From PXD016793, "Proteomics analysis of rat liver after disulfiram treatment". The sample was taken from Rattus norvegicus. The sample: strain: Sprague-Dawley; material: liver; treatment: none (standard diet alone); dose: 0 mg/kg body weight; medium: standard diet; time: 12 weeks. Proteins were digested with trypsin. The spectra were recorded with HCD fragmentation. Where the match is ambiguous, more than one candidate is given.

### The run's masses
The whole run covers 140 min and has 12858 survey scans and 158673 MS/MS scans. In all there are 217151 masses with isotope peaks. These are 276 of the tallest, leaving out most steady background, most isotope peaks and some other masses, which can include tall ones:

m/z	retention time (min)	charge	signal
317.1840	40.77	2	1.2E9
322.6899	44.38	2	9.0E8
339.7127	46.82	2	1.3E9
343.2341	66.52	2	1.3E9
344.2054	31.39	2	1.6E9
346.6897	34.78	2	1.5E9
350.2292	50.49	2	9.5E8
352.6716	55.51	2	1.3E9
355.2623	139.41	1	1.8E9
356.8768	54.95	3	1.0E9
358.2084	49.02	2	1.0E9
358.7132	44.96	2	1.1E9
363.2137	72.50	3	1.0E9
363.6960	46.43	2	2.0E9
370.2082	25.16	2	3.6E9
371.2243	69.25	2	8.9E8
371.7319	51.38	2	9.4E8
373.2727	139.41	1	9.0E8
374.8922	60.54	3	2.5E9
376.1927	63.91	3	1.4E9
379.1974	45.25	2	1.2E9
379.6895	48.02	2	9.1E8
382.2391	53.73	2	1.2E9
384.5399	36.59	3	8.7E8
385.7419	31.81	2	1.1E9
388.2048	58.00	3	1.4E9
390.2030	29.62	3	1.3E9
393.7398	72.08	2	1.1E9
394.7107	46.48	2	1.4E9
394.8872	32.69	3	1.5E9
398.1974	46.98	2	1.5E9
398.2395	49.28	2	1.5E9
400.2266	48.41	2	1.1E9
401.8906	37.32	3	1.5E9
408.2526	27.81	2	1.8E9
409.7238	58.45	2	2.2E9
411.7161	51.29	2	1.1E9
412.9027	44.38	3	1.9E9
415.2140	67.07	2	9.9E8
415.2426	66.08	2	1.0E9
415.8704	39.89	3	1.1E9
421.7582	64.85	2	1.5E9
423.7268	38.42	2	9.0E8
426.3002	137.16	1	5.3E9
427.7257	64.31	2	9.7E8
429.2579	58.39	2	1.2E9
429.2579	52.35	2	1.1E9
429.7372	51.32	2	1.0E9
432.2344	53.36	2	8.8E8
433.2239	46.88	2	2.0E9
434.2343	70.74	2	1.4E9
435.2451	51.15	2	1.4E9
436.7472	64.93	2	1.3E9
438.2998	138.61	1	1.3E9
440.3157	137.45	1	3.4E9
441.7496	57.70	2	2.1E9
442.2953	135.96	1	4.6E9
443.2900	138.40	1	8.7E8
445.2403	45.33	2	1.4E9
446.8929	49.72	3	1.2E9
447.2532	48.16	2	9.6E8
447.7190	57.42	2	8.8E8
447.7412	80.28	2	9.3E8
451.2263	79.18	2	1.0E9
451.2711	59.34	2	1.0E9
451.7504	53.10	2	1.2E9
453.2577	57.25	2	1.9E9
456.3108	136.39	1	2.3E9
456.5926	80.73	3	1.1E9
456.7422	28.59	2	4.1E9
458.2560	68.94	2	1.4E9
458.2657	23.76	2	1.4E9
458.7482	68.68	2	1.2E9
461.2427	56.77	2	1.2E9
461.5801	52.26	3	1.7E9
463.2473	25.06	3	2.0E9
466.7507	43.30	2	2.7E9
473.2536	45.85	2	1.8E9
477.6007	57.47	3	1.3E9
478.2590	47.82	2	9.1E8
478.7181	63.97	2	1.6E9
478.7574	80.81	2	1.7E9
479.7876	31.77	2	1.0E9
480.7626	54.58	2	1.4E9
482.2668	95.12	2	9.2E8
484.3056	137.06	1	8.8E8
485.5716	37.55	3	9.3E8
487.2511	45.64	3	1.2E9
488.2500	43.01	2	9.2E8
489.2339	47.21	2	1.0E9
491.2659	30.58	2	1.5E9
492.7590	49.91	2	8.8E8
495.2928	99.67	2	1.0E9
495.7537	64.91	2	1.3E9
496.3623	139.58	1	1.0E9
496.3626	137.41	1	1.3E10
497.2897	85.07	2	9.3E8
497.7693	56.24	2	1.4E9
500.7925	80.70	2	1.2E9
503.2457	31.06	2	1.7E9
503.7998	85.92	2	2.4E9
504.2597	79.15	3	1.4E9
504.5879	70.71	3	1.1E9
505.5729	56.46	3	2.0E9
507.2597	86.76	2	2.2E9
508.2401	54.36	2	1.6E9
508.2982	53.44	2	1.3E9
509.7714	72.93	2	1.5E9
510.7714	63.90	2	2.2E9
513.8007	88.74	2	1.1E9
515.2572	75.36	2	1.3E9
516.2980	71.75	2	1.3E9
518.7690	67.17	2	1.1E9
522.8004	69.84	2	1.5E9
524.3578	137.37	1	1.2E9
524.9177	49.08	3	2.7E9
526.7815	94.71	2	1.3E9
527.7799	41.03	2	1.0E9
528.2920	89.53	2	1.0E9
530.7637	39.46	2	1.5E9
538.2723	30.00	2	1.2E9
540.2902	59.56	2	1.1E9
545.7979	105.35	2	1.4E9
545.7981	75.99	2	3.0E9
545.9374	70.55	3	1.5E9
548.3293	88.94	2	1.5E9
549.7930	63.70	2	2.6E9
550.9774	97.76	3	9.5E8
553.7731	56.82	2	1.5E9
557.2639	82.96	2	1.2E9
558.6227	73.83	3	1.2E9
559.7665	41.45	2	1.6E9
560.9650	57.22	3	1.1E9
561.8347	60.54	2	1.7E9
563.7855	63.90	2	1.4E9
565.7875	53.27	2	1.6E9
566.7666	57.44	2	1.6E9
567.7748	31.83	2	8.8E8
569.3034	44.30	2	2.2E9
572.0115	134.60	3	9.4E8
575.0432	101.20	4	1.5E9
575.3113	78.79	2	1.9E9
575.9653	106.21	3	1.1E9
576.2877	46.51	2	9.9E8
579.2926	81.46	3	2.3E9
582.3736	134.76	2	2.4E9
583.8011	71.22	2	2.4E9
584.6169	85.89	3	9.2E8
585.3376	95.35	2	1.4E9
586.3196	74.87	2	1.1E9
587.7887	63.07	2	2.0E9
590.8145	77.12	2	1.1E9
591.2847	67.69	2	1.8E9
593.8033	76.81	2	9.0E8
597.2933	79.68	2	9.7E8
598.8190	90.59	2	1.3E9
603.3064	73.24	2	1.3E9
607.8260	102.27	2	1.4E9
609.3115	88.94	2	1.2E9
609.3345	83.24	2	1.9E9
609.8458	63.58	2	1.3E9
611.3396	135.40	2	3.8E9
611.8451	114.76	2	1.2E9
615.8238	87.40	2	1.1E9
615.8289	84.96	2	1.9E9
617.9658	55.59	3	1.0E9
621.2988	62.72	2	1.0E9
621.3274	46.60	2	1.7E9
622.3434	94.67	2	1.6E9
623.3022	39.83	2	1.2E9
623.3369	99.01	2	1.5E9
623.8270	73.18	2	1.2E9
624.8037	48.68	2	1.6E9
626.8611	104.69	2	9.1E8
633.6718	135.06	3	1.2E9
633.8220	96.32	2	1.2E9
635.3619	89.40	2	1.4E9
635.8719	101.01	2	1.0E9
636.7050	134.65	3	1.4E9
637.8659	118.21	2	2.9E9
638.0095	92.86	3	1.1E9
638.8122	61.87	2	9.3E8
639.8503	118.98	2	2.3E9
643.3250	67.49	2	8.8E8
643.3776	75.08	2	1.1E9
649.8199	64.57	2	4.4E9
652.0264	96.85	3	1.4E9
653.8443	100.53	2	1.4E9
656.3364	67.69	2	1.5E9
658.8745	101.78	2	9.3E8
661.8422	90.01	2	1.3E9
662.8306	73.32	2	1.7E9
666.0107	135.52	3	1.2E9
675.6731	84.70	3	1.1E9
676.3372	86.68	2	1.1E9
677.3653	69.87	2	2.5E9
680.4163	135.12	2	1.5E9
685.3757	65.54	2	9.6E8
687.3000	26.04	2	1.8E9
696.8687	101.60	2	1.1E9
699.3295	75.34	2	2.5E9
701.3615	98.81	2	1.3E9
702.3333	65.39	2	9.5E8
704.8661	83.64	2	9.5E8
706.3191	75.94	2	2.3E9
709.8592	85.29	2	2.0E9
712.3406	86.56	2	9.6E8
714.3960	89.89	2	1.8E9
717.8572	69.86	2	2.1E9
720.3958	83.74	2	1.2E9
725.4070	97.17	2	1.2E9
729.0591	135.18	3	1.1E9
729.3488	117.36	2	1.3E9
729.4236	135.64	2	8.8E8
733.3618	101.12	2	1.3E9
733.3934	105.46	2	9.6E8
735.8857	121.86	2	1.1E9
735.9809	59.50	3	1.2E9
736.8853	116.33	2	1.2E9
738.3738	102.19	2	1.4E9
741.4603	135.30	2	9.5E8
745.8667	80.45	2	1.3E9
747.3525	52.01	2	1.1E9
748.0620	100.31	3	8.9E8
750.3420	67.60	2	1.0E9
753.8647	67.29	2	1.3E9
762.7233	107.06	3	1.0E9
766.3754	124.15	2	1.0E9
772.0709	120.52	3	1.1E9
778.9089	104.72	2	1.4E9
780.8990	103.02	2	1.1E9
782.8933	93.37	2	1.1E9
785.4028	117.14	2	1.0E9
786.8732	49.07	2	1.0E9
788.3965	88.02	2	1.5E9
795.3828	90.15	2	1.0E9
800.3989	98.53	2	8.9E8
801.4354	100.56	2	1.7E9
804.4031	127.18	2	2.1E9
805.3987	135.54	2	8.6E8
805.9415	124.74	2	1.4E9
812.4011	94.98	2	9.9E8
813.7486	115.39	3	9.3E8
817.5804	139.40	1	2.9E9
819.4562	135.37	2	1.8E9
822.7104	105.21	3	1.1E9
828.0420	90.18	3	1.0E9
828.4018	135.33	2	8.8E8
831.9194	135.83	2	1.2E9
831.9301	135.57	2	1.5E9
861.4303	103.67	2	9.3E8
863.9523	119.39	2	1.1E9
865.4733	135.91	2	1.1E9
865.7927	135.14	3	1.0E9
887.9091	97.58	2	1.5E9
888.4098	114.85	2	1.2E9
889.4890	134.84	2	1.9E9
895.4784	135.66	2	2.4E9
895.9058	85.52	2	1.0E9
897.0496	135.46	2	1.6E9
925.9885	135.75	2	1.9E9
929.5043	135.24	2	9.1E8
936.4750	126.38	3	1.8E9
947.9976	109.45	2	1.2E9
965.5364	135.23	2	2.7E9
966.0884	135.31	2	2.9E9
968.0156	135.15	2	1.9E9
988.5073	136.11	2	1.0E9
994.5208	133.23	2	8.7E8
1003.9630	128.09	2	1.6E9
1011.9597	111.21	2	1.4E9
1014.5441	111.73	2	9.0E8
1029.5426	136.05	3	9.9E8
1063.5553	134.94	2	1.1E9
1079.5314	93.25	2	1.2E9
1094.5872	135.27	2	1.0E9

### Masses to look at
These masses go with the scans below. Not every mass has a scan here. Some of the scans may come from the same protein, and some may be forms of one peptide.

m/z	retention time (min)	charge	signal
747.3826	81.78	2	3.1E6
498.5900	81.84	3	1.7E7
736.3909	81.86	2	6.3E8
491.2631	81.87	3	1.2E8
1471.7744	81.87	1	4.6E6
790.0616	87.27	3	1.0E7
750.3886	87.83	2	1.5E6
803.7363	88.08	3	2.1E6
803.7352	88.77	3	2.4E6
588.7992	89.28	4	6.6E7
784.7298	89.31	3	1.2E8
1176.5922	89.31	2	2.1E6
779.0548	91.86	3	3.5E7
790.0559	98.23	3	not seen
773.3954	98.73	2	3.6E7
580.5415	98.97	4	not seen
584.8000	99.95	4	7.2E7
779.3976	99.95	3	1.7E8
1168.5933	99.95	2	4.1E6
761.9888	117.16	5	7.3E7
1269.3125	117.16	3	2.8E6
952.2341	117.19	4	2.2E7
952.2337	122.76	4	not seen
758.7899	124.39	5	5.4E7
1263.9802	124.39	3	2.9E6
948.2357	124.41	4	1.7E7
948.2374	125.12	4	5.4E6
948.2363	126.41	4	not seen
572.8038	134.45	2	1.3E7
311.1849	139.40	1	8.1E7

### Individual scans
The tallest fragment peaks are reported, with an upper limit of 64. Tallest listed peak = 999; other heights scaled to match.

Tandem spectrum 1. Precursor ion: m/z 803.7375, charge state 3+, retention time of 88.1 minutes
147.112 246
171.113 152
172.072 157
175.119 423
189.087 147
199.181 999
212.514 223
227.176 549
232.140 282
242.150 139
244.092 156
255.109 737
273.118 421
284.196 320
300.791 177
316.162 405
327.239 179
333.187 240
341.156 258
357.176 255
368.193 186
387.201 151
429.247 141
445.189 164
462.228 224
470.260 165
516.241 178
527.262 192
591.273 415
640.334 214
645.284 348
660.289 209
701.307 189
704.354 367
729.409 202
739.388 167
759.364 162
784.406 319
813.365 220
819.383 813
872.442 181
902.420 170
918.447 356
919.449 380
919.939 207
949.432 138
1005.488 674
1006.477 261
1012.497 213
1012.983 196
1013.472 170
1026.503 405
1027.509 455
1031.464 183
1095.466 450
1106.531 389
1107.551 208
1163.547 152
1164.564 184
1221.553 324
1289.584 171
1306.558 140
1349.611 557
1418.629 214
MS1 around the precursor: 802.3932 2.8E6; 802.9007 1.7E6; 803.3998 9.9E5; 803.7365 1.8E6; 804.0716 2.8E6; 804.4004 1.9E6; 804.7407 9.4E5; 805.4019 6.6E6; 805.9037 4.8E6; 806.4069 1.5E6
Proposed sequence: NGTISVVLGGDH(+57.02)SM(+15.99)AIGSISGHAR
ID confidence: 0.35
Source protein: Arginase-1 (Arg1, P07824), if the peptide is right
Marked peaks:
- y1, 175.119
- y5, 527.262
- y8, 784.406
- y16++, 813.365
- y18++, 919.449
- y20++, 1012.497
- b2, 172.072
- b3, 273.118
- b3-H2O, 255.109
- b4-H2O, 368.193
- b21-NH3++, 1005.488
- internal AIG, 242.150

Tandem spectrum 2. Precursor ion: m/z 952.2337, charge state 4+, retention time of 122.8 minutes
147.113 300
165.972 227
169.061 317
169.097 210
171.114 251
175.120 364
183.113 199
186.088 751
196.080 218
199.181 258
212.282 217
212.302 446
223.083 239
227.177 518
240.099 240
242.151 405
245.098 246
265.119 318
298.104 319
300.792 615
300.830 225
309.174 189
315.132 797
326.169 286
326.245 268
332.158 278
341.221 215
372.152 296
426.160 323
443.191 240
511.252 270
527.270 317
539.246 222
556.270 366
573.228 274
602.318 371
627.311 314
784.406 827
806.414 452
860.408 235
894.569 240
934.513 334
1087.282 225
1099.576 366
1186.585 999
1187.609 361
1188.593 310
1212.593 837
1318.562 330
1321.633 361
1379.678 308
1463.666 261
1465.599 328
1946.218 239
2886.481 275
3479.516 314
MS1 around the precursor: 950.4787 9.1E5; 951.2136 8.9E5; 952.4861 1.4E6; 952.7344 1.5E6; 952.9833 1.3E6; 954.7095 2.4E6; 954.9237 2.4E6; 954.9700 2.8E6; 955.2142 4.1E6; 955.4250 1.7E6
Proposed sequence: ANEQLAAVVAETQKN(+0.98)GTISVVLGGDHSM(+15.99)AIGSISGHAR
ID confidence: 0.55
Source protein: Arginase-1 (Arg1, P07824), if the peptide is right
Marked peaks:
- y1, 175.120
- y5, 527.270
- y8, 784.406
- b2, 186.088
- b3, 315.132
- b4, 443.191
- b5, 556.270
- b6, 627.311
- b36+++, 1187.609
- y13-H2O, 1321.633
- b2-NH3, 169.061
- b3-NH3, 298.104
- b4-NH3, 426.160
- b5-NH3, 539.246
- internal AAV, 242.151
- internal AAVV, 341.221
- internal NEQ, 372.152

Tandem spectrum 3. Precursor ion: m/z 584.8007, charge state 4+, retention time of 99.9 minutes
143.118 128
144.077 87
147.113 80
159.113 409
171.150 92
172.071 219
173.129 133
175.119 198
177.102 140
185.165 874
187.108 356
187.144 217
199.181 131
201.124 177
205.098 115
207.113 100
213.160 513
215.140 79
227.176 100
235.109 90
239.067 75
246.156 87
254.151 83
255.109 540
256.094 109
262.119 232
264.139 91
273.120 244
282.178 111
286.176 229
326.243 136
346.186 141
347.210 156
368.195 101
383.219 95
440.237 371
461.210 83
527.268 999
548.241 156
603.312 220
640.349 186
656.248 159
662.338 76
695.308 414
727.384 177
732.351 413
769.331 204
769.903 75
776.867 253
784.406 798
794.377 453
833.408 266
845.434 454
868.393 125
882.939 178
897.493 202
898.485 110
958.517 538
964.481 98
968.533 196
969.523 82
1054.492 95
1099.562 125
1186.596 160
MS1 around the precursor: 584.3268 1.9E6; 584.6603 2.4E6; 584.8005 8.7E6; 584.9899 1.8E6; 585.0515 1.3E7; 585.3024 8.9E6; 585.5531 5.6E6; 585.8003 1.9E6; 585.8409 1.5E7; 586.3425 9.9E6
Proposed sequence: NGTISVVLGGDHSMAIGSISGHAR
ID confidence: 0.99
Source protein: Arginase-1 (Arg1, P07824)
Marked peaks:
- y1, 175.119
- y2, 246.156
- y3, 383.219
- y4, 440.237
- y5, 527.268
- y5++, 264.139
- y6, 640.349
- y7, 727.384
- y8, 784.406
- y9, 897.493
- y10, 968.533
- y11, 1099.562
- y12, 1186.596
- y13++, 662.338
- y16++, 776.867
- y17++, 833.408
- y18++, 882.939
- b2, 172.071
- b3, 273.120
- b10, 898.485
- b3-H2O, 255.109
- b3-NH3, 256.094
- b4-H2O, 368.195
- a2, 144.077
- internal SV-CO, 159.113
- internal IS-CO, 173.129
- internal VL-CO, 185.165
- internal SV, 187.108
- internal TI-CO, 187.144
- internal IS, 201.124
- internal VL, 213.160
- internal TI, 215.140
- internal SVV, 286.176

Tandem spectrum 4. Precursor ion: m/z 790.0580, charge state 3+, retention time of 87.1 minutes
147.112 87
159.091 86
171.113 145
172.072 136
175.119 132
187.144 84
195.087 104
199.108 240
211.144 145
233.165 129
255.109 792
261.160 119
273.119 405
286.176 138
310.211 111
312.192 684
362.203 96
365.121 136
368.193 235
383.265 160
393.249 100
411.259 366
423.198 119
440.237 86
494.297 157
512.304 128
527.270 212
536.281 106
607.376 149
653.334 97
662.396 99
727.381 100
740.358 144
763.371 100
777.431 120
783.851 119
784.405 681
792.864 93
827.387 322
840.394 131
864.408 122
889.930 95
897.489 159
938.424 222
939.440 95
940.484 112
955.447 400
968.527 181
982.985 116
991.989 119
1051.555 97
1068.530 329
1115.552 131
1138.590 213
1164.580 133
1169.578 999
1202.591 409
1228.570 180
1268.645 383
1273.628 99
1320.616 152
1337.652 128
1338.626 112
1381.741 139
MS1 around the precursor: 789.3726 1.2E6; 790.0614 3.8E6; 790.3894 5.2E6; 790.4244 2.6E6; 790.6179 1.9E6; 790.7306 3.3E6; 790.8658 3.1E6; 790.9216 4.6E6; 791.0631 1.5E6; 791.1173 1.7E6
Relative to scan 3, the neutral mass is about 31.98 Da heavier. Shared peaks include that scan's b3, y1, y4, y5, y7, y8, y9 and y10. Shifted by that mass, divided by the ion's charge: that scan's y16++ to 792.864.
Proposed sequence: NGTISVVLGGDH(+15.99)SM(+15.99)AIGSISGHAR
ID confidence: 0.70
Source protein: Arginase-1 (Arg1, P07824), if the peptide is right
Marked peaks:
- y1, 175.119
- y4, 440.237
- y5, 527.270
- y7, 727.381
- y8, 784.405
- y9, 897.489
- y10, 968.527
- y11, 1115.552
- y12, 1202.591
- y16++, 792.864
- y20++, 991.989
- b2, 172.072
- b3, 273.119
- y12-CH4SO, 1138.590
- y13-H2O, 1337.652
- y13-NH3, 1338.626
- y16-H2O++, 783.851
- y17-H2O++, 840.394
- y18-H2O++, 889.930
- y20-H2O++, 982.985
- b3-H2O, 255.109
- b4-H2O, 368.193
- internal SVV, 286.176

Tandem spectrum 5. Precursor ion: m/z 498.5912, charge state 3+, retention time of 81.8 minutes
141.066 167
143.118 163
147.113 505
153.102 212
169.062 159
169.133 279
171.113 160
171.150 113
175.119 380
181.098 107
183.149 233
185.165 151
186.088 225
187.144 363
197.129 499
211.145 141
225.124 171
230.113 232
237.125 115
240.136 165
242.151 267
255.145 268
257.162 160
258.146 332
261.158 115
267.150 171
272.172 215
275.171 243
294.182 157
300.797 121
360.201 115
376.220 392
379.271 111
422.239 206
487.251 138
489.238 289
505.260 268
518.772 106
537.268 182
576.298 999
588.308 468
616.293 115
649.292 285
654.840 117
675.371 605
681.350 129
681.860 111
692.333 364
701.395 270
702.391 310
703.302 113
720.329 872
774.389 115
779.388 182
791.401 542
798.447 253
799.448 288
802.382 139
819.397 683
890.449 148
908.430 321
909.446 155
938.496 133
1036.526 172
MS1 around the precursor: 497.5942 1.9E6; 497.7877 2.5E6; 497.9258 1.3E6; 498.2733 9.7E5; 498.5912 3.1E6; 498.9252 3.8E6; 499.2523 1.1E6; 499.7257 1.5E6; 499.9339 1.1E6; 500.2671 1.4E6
Proposed sequence: ANEQLAAVVAETQK, carrying a sodium ion in place of a proton (+21.982 Da) at an undetermined site
ID confidence: 0.90
Source protein: Arginase-1 (Arg1, P07824)
Marked peaks:
- y1, 147.113
- y2, 275.171
- y3, 376.220
- y4, 505.260
- y5, 576.298
- y6, 675.371
- y12++, 654.840
- b2, 186.088
- b6, 649.292
- b7, 720.329
- b8, 819.397
- y2-H2O, 257.162
- y2-NH3, 258.146
- y4-H2O, 487.251
- b2-NH3, 169.062
- b7-NH3, 703.302
- b8-NH3, 802.382
- a7, 692.333
- a8, 791.401
- internal AAV, 242.151

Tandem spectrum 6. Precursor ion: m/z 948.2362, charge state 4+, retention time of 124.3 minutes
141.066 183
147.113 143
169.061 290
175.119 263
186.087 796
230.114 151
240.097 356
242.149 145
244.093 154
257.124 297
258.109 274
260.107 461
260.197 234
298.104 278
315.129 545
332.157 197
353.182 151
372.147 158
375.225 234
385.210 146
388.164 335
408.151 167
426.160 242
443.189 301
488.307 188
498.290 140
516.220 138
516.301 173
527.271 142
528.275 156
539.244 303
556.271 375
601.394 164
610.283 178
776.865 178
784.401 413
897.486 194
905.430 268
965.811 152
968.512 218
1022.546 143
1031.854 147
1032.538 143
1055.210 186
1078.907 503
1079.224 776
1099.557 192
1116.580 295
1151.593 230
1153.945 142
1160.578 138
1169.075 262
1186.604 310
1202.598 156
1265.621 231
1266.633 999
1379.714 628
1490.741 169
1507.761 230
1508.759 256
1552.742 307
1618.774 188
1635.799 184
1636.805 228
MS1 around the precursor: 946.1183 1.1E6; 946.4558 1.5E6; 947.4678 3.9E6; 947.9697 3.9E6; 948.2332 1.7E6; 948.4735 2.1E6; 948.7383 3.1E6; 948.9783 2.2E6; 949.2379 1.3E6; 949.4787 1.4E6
Compared with scan 3, the neutral mass is about 1453.74 Da heavier. Shared peaks include scan 3's y1, y5, y8, y9, y10, y11, y12 and y16++.
Proposed sequence: ANEQLAAVVAETQKN(+0.98)GTISVVLGGDHSMAIGSISGHAR
ID confidence: 0.80
Source protein: Arginase-1 (Arg1, P07824), if the peptide is right
Marked peaks:
- y1, 175.119
- y5, 527.271
- y8, 784.401
- y9, 897.486
- y10, 968.512
- y11, 1099.557
- y12, 1186.604
- y16, 1552.742
- y16++, 776.865
- y21++, 1032.538
- y24++, 1169.075
- y32+++, 1055.210
- y33+++, 1078.907
- y34+++, 1116.580
- b2, 186.087
- b3, 315.129
- b4, 443.189
- b5, 556.271
- y24-NH3++, 1160.578
- b2-NH3, 169.061
- b3-NH3, 298.104
- b4-NH3, 426.160
- b5-NH3, 539.244
- b6-NH3, 610.283
- a5, 528.275
- internal TQ, 230.114
- internal EQ-H2O, 240.097
- internal QL, 242.149
- internal NE, 244.093
- internal EQ, 258.109

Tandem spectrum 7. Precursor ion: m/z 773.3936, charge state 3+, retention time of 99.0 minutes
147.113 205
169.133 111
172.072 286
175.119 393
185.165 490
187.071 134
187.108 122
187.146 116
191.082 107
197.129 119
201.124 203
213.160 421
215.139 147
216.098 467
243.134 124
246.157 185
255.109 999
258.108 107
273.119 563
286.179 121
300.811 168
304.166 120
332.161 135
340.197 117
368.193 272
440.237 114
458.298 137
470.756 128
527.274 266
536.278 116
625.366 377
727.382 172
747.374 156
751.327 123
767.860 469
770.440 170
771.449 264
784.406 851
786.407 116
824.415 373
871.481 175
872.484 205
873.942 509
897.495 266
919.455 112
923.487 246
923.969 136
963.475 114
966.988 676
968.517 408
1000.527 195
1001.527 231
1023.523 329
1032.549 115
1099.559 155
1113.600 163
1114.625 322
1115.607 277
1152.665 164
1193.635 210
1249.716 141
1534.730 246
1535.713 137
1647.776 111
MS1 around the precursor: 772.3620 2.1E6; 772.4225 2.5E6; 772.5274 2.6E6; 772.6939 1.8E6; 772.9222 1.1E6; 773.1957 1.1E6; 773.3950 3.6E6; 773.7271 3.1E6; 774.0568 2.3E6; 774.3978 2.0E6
Relative to scan 3, the neutral mass is about 18.01 Da lighter. Recurring here: scan 3's y2, y4, y5, y7, y8, y9, y10 and y11. Shifted by that mass, divided by the ion's charge: that scan's y16++ to 767.860, y17++ to 824.415, y18++ to 873.942.
Proposed sequence: NGTISVVLGGD(-18.01)HSMAIGSISGHAR
ID confidence: 0.65
Lower-ranked matches: NGTISVVLGGDHS(-18.01)MAIGSISGHAR - 0.20
Source protein: Arginase-1 (Arg1, P07824)
Marked peaks, taking the likeliest candidate:
- y1, 175.119
- y2, 246.157
- y4, 440.237
- y5, 527.274
- y7, 727.382
- y8, 784.406
- y9, 897.495
- y10, 968.517
- y11, 1099.559
- y16, 1534.730
- y16++, 767.860
- y17, 1647.776
- y17++, 824.415
- y18++, 873.942
- y19++, 923.487
- y20++, 966.988
- y21++, 1023.523
- b2, 172.072
- b3, 273.119
- b3-H2O, 255.109
- b4-H2O, 368.193
- internal VL-CO, 185.165
- internal SV, 187.108
- internal TI-CO, 187.146
- internal TI-H2O, 197.129
- internal IS, 201.124
- internal VL, 213.160
- internal TI, 215.139
- internal SVV, 286.179

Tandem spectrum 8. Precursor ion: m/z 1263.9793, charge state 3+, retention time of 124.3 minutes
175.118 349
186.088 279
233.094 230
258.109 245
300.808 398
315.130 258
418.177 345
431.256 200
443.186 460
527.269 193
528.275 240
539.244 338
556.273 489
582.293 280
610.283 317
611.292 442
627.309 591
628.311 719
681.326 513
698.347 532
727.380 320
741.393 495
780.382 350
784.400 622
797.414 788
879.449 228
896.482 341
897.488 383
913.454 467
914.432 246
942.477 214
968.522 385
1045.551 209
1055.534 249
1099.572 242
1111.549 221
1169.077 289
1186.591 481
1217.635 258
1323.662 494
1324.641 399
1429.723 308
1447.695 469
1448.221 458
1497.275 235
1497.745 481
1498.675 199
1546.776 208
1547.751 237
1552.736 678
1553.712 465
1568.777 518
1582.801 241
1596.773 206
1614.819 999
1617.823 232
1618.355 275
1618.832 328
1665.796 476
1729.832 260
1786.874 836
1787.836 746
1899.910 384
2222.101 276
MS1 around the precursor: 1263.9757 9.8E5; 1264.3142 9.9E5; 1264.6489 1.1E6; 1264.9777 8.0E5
Against scan 3, this peptide measures about 1453.74 Da heavier. Recurring here: that scan's y1, y5, y7, y8, y9, y10, y11 and y12.
Proposed sequence: ANEQLAAVVAETQKN(+0.98)GTISVVLGGDHSMAIGSISGHAR
ID confidence: 0.90
Source protein: Arginase-1 (Arg1, P07824)
Marked peaks:
- y1, 175.118
- y5, 527.269
- y7, 727.380
- y8, 784.400
- y9, 897.488
- y10, 968.522
- y11, 1099.572
- y12, 1186.591
- y13, 1323.662
- y16, 1552.736
- y17, 1665.796
- y23, 2222.101
- y23++, 1111.549
- y24++, 1169.077
- y30++, 1497.275
- y31++, 1546.776
- y33++, 1617.823
- b2, 186.088
- b3, 315.130
- b4, 443.186
- b5, 556.273
- b6, 627.309
- b7, 698.347
- b8, 797.414
- b9, 896.482
- b15, 1568.777
- b5-NH3, 539.244
- b6-NH3, 610.283
- b7-NH3, 681.326
- b8-NH3, 780.382
- b9-NH3, 879.449
- a5, 528.275
- internal EQ, 258.109

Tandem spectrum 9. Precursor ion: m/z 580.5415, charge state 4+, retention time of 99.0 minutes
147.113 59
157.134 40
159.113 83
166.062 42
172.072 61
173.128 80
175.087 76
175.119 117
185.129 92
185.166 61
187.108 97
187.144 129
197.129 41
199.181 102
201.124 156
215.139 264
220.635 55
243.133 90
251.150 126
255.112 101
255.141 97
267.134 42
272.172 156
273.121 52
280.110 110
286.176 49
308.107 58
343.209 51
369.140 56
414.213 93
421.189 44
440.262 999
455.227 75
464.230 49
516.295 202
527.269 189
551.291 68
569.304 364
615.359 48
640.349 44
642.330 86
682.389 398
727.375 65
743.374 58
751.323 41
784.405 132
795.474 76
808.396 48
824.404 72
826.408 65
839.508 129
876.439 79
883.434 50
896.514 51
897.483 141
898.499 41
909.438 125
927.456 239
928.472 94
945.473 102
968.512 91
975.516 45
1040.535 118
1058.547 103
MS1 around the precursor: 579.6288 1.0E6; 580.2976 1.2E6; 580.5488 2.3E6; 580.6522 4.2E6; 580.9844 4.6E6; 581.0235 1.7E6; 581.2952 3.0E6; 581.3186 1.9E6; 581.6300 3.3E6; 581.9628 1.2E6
Proposed sequence: no peptide assigned

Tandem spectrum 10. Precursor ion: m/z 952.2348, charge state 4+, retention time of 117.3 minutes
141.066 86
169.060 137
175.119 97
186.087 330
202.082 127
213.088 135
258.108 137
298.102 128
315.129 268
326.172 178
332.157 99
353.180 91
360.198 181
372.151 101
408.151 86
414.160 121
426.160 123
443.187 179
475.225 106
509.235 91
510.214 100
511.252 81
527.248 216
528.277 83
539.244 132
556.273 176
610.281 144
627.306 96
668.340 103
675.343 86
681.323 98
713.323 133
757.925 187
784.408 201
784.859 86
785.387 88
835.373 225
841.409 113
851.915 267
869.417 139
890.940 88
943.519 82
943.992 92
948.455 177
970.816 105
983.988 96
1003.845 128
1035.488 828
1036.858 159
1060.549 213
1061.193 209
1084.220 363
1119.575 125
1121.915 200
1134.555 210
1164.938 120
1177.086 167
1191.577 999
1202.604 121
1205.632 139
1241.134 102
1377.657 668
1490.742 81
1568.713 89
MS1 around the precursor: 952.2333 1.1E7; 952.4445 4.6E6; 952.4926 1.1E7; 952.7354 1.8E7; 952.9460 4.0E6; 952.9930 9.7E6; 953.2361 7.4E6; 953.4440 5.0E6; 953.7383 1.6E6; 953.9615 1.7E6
Against scan 8, the neutral mass is about 15.99 Da heavier. The peaks in common include scan 8's b2, b3, b4, b5, b6, y1 and y8. Moved by the same mass, divided by the ion's charge: scan 8's y12 to 1202.604, y16 to 1568.713, y24++ to 1177.086.
Proposed sequence: ANEQLAAVVAETQKN(+0.98)GTISVVLGGDHSM(+15.99)AIGSISGHAR
ID confidence: 0.85
Source protein: Arginase-1 (Arg1, P07824)
Marked peaks:
- y1, 175.119
- y8, 784.408
- y12, 1202.604
- y16, 1568.713
- y16++, 784.859
- y17++, 841.409
- y18++, 890.940
- y20++, 983.988
- y23++, 1119.575
- y24++, 1177.086
- y25++, 1241.134
- y29+++, 970.816
- y30+++, 1003.845
- y31+++, 1036.858
- y32+++, 1060.549
- y33+++, 1084.220
- y34+++, 1121.915
- b2, 186.087
- b3, 315.129
- b4, 443.187
- b5, 556.273
- b6, 627.306
- b2-NH3, 169.060
- b3-NH3, 298.102
- b4-NH3, 426.160
- b5-NH3, 539.244
- b6-NH3, 610.281
- b7-NH3, 681.323
- a5, 528.277
- internal NEQ, 372.151

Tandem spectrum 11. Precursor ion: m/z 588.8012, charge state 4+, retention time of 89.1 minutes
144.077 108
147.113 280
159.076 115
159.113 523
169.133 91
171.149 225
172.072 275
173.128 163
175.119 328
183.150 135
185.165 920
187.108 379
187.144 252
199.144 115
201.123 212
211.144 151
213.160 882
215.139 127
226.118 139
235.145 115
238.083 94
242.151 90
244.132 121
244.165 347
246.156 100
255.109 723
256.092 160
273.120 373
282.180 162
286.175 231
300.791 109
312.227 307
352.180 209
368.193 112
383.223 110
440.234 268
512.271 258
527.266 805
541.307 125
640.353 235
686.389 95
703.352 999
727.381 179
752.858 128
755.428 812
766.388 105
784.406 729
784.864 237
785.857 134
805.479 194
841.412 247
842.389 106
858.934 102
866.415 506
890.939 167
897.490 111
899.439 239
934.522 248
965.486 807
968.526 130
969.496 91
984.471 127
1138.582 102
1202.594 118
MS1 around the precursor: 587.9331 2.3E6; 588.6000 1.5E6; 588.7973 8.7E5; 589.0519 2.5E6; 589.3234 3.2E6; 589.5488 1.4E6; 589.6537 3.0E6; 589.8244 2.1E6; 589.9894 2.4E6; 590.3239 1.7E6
Against scan 3, the neutral mass is about 16.00 Da heavier. Shared peaks include scan 3's y2, y4, y5, y6, y7, y8, y9 and y10. Moved by the same mass, divided by the ion's charge: that scan's y12 to 1202.594, y16++ to 784.864, y17++ to 841.412, y18++ to 890.939.
Proposed sequence: NGTISVVLGGDHSM(+15.99)AIGSISGHAR
ID confidence: 0.99
Source protein: Arginase-1 (Arg1, P07824)
Marked peaks:
- y1, 175.119
- y2, 246.156
- y4, 440.234
- y5, 527.266
- y6, 640.353
- y7, 727.381
- y8, 784.406
- y9, 897.490
- y10, 968.526
- y12, 1202.594
- y16++, 784.864
- y17++, 841.412
- y18++, 890.939
- b2, 172.072
- b3, 273.120
- y8-H2O, 766.388
- b3-H2O, 255.109
- b3-NH3, 256.092
- b4-H2O, 368.193
- a2, 144.077
- internal AIG, 242.151
- internal SVV, 286.175
- internal VVL, 312.227

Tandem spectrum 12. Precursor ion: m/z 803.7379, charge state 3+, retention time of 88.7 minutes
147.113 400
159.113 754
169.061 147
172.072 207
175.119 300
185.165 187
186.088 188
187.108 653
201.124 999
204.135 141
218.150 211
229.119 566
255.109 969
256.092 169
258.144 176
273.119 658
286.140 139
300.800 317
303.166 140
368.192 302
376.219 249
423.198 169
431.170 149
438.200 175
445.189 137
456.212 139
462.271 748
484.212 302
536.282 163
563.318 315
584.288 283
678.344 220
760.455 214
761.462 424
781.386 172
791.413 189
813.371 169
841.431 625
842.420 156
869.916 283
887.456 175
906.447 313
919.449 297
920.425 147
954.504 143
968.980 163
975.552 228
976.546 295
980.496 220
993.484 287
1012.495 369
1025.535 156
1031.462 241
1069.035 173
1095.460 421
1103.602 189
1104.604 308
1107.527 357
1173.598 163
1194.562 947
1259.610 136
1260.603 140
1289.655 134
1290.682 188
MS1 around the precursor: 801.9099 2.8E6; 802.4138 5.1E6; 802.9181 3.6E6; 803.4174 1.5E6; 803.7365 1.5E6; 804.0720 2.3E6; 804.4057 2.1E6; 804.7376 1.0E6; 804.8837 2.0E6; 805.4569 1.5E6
Against scan 11, the neutral mass is about 57.02 Da heavier. The peaks in common include that scan's b2, b3 and y1. Shifted by that mass: scan 11's y5 to 584.288, y8 to 841.431, y9 to 954.504, y10 to 1025.535, y12 to 1259.610.
Proposed sequence: NGTISVVLGGDHSM(+15.99)AIGSISGH(+57.02)AR
ID confidence: 0.70
Source protein: Arginase-1 (Arg1, P07824), if the peptide is right
Marked peaks:
- y1, 175.119
- y5, 584.288
- y8, 841.431
- y9, 954.504
- y10, 1025.535
- y12, 1259.610
- y16++, 813.371
- y17++, 869.916
- y18++, 919.449
- y19++, 968.980
- y20++, 1012.495
- y21++, 1069.035
- b2, 172.072
- b3, 273.119
- y20-CH4SO++, 980.496
- b3-H2O, 255.109
- b3-NH3, 256.092
- b4-H2O, 368.192
- b5-NH3, 456.212
- internal IGS, 258.144
- y12 M+1, 1260.603

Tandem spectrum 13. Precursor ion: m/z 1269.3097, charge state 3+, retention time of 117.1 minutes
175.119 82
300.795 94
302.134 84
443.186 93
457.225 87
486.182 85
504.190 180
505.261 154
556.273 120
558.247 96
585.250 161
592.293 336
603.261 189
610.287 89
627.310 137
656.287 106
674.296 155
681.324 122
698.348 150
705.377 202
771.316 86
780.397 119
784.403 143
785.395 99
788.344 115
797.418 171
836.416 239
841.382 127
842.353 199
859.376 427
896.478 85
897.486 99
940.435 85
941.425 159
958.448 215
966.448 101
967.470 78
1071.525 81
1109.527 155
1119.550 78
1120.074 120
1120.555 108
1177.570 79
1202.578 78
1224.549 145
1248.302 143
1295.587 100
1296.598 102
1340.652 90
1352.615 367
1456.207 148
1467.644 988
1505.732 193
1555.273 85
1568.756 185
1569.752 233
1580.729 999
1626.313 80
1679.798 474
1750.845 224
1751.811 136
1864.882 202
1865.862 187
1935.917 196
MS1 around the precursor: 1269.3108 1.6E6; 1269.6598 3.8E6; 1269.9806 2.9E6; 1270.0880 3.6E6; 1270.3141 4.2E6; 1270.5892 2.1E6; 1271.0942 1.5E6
Same neutral mass as scan 10, in a different charge state and at about the same time. Recurring here: scan 10's b4, b5, b6, y1, y8, y12 and y23++.
Proposed sequence: ANEQLAAVVAETQKN(+0.98)GTISVVLGGDHSM(+15.99)AIGSISGHAR
ID confidence: 0.85
Source protein: Arginase-1 (Arg1, P07824)
Marked peaks:
- y1, 175.119
- y8, 784.403
- y9, 897.486
- y12, 1202.578
- y23++, 1119.550
- b4, 443.186
- b5, 556.273
- b6, 627.310
- b7, 698.348
- b8, 797.418
- b9, 896.478
- b6-NH3, 610.287
- b7-NH3, 681.324
- b8-NH3, 780.397

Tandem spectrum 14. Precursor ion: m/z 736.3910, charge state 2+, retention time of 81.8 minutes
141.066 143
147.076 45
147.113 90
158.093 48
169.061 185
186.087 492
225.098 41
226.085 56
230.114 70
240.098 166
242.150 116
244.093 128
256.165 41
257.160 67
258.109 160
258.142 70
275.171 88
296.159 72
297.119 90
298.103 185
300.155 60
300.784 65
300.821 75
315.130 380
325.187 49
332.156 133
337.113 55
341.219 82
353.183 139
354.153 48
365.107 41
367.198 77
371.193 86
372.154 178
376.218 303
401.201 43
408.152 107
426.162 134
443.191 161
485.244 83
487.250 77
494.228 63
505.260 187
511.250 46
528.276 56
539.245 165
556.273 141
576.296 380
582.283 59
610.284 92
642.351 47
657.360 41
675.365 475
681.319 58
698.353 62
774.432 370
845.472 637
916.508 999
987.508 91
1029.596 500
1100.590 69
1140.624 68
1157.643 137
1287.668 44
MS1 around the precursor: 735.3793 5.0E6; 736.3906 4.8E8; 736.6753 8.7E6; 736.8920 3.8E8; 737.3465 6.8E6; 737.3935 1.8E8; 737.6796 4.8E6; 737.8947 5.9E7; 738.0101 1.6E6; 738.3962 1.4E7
Compared with scan 5, the neutral mass is about 21.98 Da lighter. Recurring here: that scan's b2, y1, y2, y3, y4, y5 and y6. Shifted by that mass: that scan's b7 to 698.353.
Proposed sequence: ANEQLAAVVAETQK
ID confidence: 0.99
Source protein: Arginase-1 (Arg1, P07824)
Marked peaks:
- y1, 147.113
- y2, 275.171
- y3, 376.218
- y4, 505.260
- y5, 576.296
- y6, 675.365
- y7, 774.432
- y8, 845.472
- y9, 916.508
- y10, 1029.596
- y11, 1157.643
- b2, 186.087
- b3, 315.130
- b4, 443.191
- b5, 556.273
- b7, 698.353
- y2-H2O, 257.160
- y2-NH3, 258.142
- y4-H2O, 487.250
- y6-H2O, 657.360
- y11-NH3, 1140.624
- b2-NH3, 169.061
- b3-H2O, 297.119
- b3-NH3, 298.103
- b4-NH3, 426.162
- b5-NH3, 539.245
- b6-NH3, 610.284
- b7-NH3, 681.319
- a2, 158.093
- a5, 528.276
- internal TQ, 230.114
- internal EQ-H2O, 240.098
- internal QL, 242.150
- internal NE, 244.093
- internal LAA, 256.165
- internal EQ, 258.109
- internal VAE, 300.155
- internal AAVV, 341.219
- internal EQL-H2O, 353.183
- internal EQL, 371.193
- internal NEQ, 372.154
- internal VAET, 401.201

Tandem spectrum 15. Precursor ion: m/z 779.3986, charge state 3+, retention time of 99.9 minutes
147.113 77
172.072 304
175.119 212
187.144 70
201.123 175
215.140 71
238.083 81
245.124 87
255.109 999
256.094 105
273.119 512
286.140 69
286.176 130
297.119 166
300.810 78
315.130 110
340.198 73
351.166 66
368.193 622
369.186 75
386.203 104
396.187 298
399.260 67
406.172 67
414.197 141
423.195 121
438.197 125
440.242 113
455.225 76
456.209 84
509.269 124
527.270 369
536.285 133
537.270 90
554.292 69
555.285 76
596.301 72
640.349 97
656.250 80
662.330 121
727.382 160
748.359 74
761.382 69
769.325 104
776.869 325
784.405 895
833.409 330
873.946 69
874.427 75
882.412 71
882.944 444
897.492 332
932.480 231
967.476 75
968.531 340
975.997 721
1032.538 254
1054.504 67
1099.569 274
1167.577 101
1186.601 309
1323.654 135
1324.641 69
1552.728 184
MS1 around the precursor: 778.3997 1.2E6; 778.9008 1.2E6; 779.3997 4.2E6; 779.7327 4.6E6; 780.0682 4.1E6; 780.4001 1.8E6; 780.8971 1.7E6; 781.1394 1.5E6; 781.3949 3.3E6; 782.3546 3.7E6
The same neutral mass as scan 3, in a different charge state and at about the same time. The peaks in common include scan 3's y9, y10, y11, y12, y13++, y16++, y17++ and y18++.
Proposed sequence: NGTISVVLGGDHSMAIGSISGHAR
ID confidence: 0.99
Source protein: Arginase-1 (Arg1, P07824)
Marked peaks:
- y1, 175.119
- y4, 440.242
- y5, 527.270
- y6, 640.349
- y7, 727.382
- y8, 784.405
- y9, 897.492
- y10, 968.531
- y11, 1099.569
- y12, 1186.601
- y13, 1323.654
- y13++, 662.330
- y15++, 748.359
- y16, 1552.728
- y16++, 776.869
- y17++, 833.409
- y18++, 882.944
- y19++, 932.480
- y20++, 975.997
- y21++, 1032.538
- b2, 172.072
- b3, 273.119
- b4, 386.203
- y18-H2O++, 873.946
- y18-NH3++, 874.427
- y20-NH3++, 967.476
- b3-H2O, 255.109
- b3-NH3, 256.094
- b4-H2O, 368.193
- b5-H2O, 455.225
- b5-NH3, 456.209
- b6-H2O, 554.292
- a3, 245.124
- internal TI-CO, 187.144
- internal IS, 201.123
- internal TI, 215.140
- internal SVV, 286.176
- internal ISVV, 399.260

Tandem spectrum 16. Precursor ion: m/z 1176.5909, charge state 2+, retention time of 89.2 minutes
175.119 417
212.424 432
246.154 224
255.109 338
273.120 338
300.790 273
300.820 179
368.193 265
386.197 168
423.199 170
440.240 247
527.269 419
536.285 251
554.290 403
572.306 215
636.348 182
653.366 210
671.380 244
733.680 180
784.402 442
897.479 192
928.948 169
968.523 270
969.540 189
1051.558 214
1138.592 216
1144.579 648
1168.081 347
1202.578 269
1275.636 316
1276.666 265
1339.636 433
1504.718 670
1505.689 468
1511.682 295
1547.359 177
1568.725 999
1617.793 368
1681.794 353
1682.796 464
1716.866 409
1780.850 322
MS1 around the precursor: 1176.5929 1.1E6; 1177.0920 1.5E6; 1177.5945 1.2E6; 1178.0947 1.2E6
Same neutral mass as scan 11, at another charge and at about the same time. The peaks in common include that scan's y1, y2, y4, y5, y8, y9, y10 and y12.
Proposed sequence: NGTISVVLGGDHSM(+15.99)AIGSISGHAR
ID confidence: 0.99
Source protein: Arginase-1 (Arg1, P07824)
Marked peaks:
- y1, 175.119
- y2, 246.154
- y4, 440.240
- y5, 527.269
- y8, 784.402
- y9, 897.479
- y10, 968.523
- y12, 1202.578
- y13, 1339.636
- y15, 1511.682
- y16, 1568.725
- y17, 1681.794
- y18, 1780.850
- b3, 273.120
- b4, 386.197
- b6, 572.306
- b7, 671.380
- y4-NH3, 423.199
- y11-CH4SO, 1051.558
- y12-CH4SO, 1138.592
- y16-CH4SO, 1504.718
- y17-CH4SO, 1617.793
- y18-CH4SO, 1716.866
- b3-H2O, 255.109
- b4-H2O, 368.193
- b6-H2O, 554.290
- b7-H2O, 653.366
- prec-CH4SO++, 1144.579
- prec-NH3++, 1168.081
- y17 M+1, 1682.796

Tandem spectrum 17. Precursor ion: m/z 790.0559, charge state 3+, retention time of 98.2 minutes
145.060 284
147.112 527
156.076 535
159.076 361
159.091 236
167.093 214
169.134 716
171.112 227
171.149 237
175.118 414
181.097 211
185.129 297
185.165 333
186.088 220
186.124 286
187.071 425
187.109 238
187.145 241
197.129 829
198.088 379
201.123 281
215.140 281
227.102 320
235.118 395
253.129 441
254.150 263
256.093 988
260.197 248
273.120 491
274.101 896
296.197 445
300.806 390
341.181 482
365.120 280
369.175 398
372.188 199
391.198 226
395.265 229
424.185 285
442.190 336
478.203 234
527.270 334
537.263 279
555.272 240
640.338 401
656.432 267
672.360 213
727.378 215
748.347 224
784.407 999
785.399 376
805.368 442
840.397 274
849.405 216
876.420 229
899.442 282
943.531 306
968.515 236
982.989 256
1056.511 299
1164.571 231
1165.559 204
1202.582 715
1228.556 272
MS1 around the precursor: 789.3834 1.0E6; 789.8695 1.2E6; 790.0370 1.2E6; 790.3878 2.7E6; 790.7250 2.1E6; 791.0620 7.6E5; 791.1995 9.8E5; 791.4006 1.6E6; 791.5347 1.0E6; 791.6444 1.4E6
Proposed sequence: NGTISVVLGGDH(+15.99)SM(+15.99)AIGSISGHAR
ID confidence: 0.35
Source protein: Arginase-1 (Arg1, P07824), if the peptide is right
Marked peaks:
- y1, 175.118
- y5, 527.270
- y7, 727.378
- y8, 784.407
- y10, 968.515
- y12, 1202.582
- y17++, 849.405
- b3, 273.120
- y17-H2O++, 840.397
- y20-H2O++, 982.989
- b3-NH3, 256.093
- b4-NH3, 369.175
- b6-NH3, 555.272

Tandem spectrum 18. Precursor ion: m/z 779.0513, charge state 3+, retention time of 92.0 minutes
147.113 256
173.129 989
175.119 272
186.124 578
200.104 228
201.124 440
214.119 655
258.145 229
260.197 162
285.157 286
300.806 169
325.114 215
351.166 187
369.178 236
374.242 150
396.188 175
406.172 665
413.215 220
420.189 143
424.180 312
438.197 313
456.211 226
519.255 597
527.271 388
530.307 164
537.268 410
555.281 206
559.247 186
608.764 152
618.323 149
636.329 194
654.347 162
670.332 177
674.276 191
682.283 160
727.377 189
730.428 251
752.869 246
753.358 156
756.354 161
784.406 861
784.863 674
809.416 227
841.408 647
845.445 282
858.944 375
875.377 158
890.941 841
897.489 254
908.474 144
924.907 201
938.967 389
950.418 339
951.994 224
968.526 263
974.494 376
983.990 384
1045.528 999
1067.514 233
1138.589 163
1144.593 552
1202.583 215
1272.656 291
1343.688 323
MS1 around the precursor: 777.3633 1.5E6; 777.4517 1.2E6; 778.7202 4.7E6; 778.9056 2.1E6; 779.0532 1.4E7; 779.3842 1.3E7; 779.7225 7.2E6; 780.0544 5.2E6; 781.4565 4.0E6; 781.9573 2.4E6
Against scan 16, this peptide measures about 17.04 Da lighter. Recurring here: that scan's y1, y5, y8, y9, y10 and y12. Shifted by that mass: scan 16's b6 to 555.281, b7 to 654.347.
Proposed sequence: N(-17.03)GTISVVLGGDHSM(+15.99)AIGSISGHAR
ID confidence: 0.70
Source protein: Arginase-1 (Arg1, P07824), if the peptide is right
Marked peaks:
- y1, 175.119
- y5, 527.271
- y7, 727.377
- y8, 784.406
- y9, 897.489
- y10, 968.526
- y12, 1202.583
- y13++, 670.332
- y15++, 756.354
- y16++, 784.863
- y17++, 841.408
- y18++, 890.941
- y20++, 983.990
- b4, 369.178
- b5, 456.211
- b6, 555.281
- b7, 654.347
- y12-CH4SO, 1138.589
- y16-CH4SO++, 752.869
- y18-CH4SO++, 858.944
- y20-CH4SO++, 951.994
- b4-H2O, 351.166
- b5-H2O, 438.197
- b6-H2O, 537.268
- b7-H2O, 636.329
- internal IGS, 258.145

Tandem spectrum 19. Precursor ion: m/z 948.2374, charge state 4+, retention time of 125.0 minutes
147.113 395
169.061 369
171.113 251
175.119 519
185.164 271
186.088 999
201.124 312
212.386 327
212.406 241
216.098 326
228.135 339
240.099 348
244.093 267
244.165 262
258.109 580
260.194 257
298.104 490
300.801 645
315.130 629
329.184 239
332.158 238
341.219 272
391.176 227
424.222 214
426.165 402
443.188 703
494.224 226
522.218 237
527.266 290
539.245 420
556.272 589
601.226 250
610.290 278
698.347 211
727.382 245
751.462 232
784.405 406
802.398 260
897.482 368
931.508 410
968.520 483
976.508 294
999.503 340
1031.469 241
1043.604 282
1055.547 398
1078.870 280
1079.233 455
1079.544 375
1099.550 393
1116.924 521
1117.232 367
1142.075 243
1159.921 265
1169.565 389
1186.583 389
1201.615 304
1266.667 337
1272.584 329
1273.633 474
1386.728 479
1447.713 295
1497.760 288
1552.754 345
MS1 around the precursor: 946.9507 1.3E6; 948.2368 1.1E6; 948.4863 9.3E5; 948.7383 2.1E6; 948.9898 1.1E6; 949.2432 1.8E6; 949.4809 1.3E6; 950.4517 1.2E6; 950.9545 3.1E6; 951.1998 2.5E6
Same neutral mass as scan 8, in a different charge state. The peaks in common include scan 8's y5, y7, y8, y9, y10, y11, y12 and y16.
Proposed sequence: ANEQLAAVVAETQKN(+0.98)GTISVVLGGDHSMAIGSISGHAR
ID confidence: 0.80
Lower-ranked matches: ANEQLAAVVAETQKNGTISVVLGGDHSMAIGSISGHAR selected as M+1 - 0.05
Source protein: Arginase-1 (Arg1, P07824)
Marked peaks, taking the likeliest candidate:
- y1, 175.119
- y5, 527.266
- y7, 727.382
- y8, 784.405
- y9, 897.482
- y10, 968.520
- y11, 1099.550
- y12, 1186.583
- y16, 1552.754
- y29++, 1447.713
- y33+++, 1078.870
- b2, 186.088
- b3, 315.130
- b4, 443.188
- b5, 556.272
- b7, 698.347
- y12-NH3, 1169.565
- b2-NH3, 169.061
- b3-NH3, 298.104
- b4-NH3, 426.165
- b5-NH3, 539.245
- b6-NH3, 610.290
- b11-NH3, 1079.544
- internal AV, 171.113
- internal IS, 201.124
- internal NE-CO, 216.098
- internal LGG, 228.135
- internal EQ-H2O, 240.099
- internal NE, 244.093
- internal EQ, 258.109
- internal AAVV, 341.219

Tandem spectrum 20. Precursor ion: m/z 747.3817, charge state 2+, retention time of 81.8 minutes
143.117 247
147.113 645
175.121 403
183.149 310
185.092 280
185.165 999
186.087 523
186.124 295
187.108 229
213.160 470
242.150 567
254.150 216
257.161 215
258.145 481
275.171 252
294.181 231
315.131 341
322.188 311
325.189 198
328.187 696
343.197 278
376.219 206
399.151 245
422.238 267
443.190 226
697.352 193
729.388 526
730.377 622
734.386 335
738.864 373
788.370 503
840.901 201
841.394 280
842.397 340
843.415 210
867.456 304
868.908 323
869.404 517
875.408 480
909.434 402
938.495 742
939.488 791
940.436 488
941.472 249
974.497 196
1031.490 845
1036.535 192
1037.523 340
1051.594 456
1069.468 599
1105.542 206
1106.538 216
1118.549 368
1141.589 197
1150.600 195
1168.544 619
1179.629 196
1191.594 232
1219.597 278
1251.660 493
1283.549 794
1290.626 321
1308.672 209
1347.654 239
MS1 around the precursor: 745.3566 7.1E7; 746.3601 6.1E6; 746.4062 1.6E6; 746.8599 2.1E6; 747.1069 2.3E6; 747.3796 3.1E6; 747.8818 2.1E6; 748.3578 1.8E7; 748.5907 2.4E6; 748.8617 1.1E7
Same neutral mass as scan 5, in a different charge state and at about the same time. A modification may sit on another residue here, which would move the fragments between the two sites. Recurring here: that scan's b2, y1, y2 and y3.
Proposed sequence: ANEQLAAVVAETQK with a sodium ion in place of a proton (+21.982 Da) (unlocalised)
ID confidence: 0.90
Source protein: Arginase-1 (Arg1, P07824)
Marked peaks:
- y1, 147.113
- y2, 275.171
- y3, 376.219
- y6, 697.352
- y8, 867.456
- y9, 938.495
- y11, 1179.629
- y12, 1308.672
- b2, 186.087
- b3, 315.131
- b4, 443.190
- b11, 1118.549
- b12, 1219.597
- b13, 1347.654
- y2-H2O, 257.161
- y2-NH3, 258.145
- a12, 1191.594
- prec-NH3++, 738.864
- internal AAV, 242.150

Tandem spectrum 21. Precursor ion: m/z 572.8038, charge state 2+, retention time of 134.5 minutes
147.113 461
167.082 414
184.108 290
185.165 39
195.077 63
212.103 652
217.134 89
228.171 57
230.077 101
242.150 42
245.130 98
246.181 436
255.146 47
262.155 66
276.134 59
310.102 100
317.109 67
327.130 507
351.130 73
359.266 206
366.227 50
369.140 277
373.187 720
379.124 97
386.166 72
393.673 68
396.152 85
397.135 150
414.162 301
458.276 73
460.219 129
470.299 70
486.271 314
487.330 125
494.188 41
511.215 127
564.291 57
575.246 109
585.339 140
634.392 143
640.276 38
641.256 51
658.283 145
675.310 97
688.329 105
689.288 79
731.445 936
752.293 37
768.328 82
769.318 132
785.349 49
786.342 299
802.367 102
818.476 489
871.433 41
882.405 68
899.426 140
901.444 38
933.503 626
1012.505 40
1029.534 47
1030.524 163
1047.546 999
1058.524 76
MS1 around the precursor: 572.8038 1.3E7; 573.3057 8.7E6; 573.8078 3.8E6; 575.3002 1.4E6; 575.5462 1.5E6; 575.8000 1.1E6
Proposed sequence: PNDSPFQIVK
ID confidence: 0.99
Source protein: Arginase-1 (Arg1, P07824)
Marked peaks:
- y1, 147.113
- y2, 246.181
- y3, 359.266
- y5, 634.392
- y6, 731.445
- y6++, 366.227
- y7, 818.476
- y8, 933.503
- y9, 1047.546
- b2, 212.103
- b3, 327.130
- b4, 414.162
- b5, 511.215
- b6, 658.283
- b7, 786.342
- b8, 899.426
- y2-H2O, 228.171
- y4-NH3, 470.299
- y9-H2O, 1029.534
- y9-NH3, 1030.524
- b2-NH3, 195.077
- b3-NH3, 310.102
- b4-H2O, 396.152
- b4-NH3, 397.135
- b5-NH3, 494.188
- b6-H2O, 640.276
- b6-NH3, 641.256
- b7-H2O, 768.328
- b7-NH3, 769.318
- b8-NH3, 882.405
- a2, 184.108
- a4, 386.166
- a8, 871.433
- prec-NH3++, 564.291
- internal PF-CO, 217.134
- internal ND, 230.077
- internal QI, 242.150
- internal PF, 245.130
- internal FQ, 276.134
- internal NDS, 317.109
- internal PFQ, 373.187
- internal SPFQ, 460.219
- internal PFQI, 486.271
- internal PFQIV, 585.339

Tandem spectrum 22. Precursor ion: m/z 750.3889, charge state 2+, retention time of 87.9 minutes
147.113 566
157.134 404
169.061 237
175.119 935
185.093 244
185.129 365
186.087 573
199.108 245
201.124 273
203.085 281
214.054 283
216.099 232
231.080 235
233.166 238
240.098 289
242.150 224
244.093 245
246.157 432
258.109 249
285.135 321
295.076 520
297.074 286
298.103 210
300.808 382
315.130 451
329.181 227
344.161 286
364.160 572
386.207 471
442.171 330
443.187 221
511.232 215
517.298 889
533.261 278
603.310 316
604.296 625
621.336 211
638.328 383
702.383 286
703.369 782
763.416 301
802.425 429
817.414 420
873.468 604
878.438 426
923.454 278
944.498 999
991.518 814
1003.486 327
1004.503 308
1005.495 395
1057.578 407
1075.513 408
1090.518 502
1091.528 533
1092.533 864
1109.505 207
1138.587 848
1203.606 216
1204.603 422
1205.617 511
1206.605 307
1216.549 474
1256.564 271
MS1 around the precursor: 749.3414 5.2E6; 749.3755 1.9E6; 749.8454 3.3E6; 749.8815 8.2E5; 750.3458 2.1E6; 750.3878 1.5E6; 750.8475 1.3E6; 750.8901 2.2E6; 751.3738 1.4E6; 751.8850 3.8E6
Against scan 14, the neutral mass is about 28.00 Da heavier. Shared peaks include that scan's b2, b3, b4 and y1. Moved by the same mass: that scan's y4 to 533.261, y5 to 604.296, y6 to 703.369, y7 to 802.425, y8 to 873.468.
Proposed sequence: ANEQLAAVVAET(+27.99)QK
ID confidence: 0.85
Source protein: Arginase-1 (Arg1, P07824)
Marked peaks:
- y1, 147.113
- y4, 533.261
- y5, 604.296
- y6, 703.369
- y7, 802.425
- y8, 873.468
- y9, 944.498
- y10, 1057.578
- b2, 186.087
- b3, 315.130
- b4, 443.187
- y3-H2O, 386.207
- b2-NH3, 169.061
- b3-NH3, 298.103
- internal AAV, 242.150

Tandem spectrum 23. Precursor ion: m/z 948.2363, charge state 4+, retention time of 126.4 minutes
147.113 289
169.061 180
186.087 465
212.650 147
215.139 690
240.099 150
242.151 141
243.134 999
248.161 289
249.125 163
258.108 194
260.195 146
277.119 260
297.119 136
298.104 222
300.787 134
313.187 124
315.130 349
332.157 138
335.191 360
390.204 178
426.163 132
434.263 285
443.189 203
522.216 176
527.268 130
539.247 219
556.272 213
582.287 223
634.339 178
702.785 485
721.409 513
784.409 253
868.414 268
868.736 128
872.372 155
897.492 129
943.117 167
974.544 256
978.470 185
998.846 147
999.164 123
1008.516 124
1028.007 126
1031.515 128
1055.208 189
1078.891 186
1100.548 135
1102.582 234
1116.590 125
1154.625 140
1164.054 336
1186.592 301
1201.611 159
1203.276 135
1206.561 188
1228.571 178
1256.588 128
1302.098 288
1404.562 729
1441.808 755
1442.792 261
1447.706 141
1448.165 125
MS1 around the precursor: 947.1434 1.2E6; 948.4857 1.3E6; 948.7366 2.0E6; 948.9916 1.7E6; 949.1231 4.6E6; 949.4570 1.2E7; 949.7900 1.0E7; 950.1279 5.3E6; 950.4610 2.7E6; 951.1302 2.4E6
The same neutral mass as scan 8, at another charge, but 2 min later. The peaks in common include scan 8's b2, b3, b4, b5, y5, y8, y9 and y12.
Proposed sequence: ANEQLAAVVAETQKN(+0.98)GTISVVLGGDHSMAIGSISGHAR
ID confidence: 0.75
Lower-ranked matches: ANEQLAAVVAETQKNGTISVVLGGDHSMAIGSISGHAR selected as M+1 - 0.05; ANEQLAAVVAETQ(+0.98)KNGTISVVLGGDHSMAIGSISGHAR - 0.05
Source protein: Arginase-1 (Arg1, P07824)
Marked peaks, taking the likeliest candidate:
- y5, 527.268
- y7+++, 243.134
- y8, 784.409
- y9, 897.492
- y12, 1186.592
- y32+++, 1055.208
- y33+++, 1078.891
- y34+++, 1116.590
- b2, 186.087
- b3, 315.130
- b4, 443.189
- b5, 556.272
- b2-NH3, 169.061
- b3-H2O, 297.119
- b3-NH3, 298.104
- b4-NH3, 426.163
- b5-NH3, 539.247
- internal AAV, 242.151
- internal QLA, 313.187

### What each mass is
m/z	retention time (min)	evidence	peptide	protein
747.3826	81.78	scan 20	ANEQLAAVVAETQK, carrying a sodium ion in place of a proton (+21.982 Da) at an undetermined site	Arg1
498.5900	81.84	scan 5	ANEQLAAVVAETQK with a sodium ion in place of a proton (+21.982 Da); the site is not settled	Arg1
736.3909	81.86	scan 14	ANEQLAAVVAETQK	Arg1
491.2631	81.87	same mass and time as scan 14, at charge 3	ANEQLAAVVAETQK	Arg1
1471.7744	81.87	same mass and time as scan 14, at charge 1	ANEQLAAVVAETQK	Arg1
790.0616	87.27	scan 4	NGTISVVLGGDH(+15.99)SM(+15.99)AIGSISGHAR (uncertain)	Arg1, if the peptide is right
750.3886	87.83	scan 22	ANEQLAAVVAET(+27.99)QK	Arg1
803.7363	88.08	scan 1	NGTISVVLGGDH(+57.02)SM(+15.99)AIGSISGHAR (only a guess)	Arg1, if the peptide is right
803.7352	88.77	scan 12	NGTISVVLGGDHSM(+15.99)AIGSISGH(+57.02)AR (uncertain)	Arg1, if the peptide is right
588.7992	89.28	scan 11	NGTISVVLGGDHSM(+15.99)AIGSISGHAR	Arg1
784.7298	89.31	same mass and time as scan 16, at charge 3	NGTISVVLGGDHSM(+15.99)AIGSISGHAR	Arg1
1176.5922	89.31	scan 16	NGTISVVLGGDHSM(+15.99)AIGSISGHAR	Arg1
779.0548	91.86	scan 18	N(-17.03)GTISVVLGGDHSM(+15.99)AIGSISGHAR (uncertain)	Arg1, if the peptide is right
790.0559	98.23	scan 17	NGTISVVLGGDH(+15.99)SM(+15.99)AIGSISGHAR (only a guess)	Arg1, if the peptide is right
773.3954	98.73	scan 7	NGTISVVLGGD(-18.01)HSMAIGSISGHAR (site uncertain)	Arg1
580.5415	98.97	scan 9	unknown	-
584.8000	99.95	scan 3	NGTISVVLGGDHSMAIGSISGHAR	Arg1
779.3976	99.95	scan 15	NGTISVVLGGDHSMAIGSISGHAR	Arg1
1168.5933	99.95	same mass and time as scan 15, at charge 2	NGTISVVLGGDHSMAIGSISGHAR	Arg1
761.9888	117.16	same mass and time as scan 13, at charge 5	ANEQLAAVVAETQKN(+0.98)GTISVVLGGDHSM(+15.99)AIGSISGHAR	Arg1
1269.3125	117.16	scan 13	ANEQLAAVVAETQKN(+0.98)GTISVVLGGDHSM(+15.99)AIGSISGHAR	Arg1
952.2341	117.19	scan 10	ANEQLAAVVAETQKN(+0.98)GTISVVLGGDHSM(+15.99)AIGSISGHAR	Arg1
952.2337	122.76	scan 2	ANEQLAAVVAETQKN(+0.98)GTISVVLGGDHSM(+15.99)AIGSISGHAR (uncertain)	Arg1, if the peptide is right
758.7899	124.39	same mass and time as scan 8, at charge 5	ANEQLAAVVAETQKN(+0.98)GTISVVLGGDHSMAIGSISGHAR	Arg1
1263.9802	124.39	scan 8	ANEQLAAVVAETQKN(+0.98)GTISVVLGGDHSMAIGSISGHAR	Arg1
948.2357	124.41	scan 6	ANEQLAAVVAETQKN(+0.98)GTISVVLGGDHSMAIGSISGHAR (uncertain)	Arg1, if the peptide is right
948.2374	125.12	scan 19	ANEQLAAVVAETQKN(+0.98)GTISVVLGGDHSMAIGSISGHAR (uncertain)	Arg1
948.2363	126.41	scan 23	ANEQLAAVVAETQKN(+0.98)GTISVVLGGDHSMAIGSISGHAR (modification uncertain)	Arg1
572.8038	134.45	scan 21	PNDSPFQIVK	Arg1
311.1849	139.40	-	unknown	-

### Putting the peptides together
- Scans 3, 5, 7, 8, 10, 11, 13, 14, 15, 16, 19, 20, 21, 22 and 23: 4 peptides of Arginase-1 (Arg1, P07824). These scans cover residues 59-68 and 76-113 of its 323 residues. Scans 1, 2, 4, 6, 12, 17 and 18 may belong here too.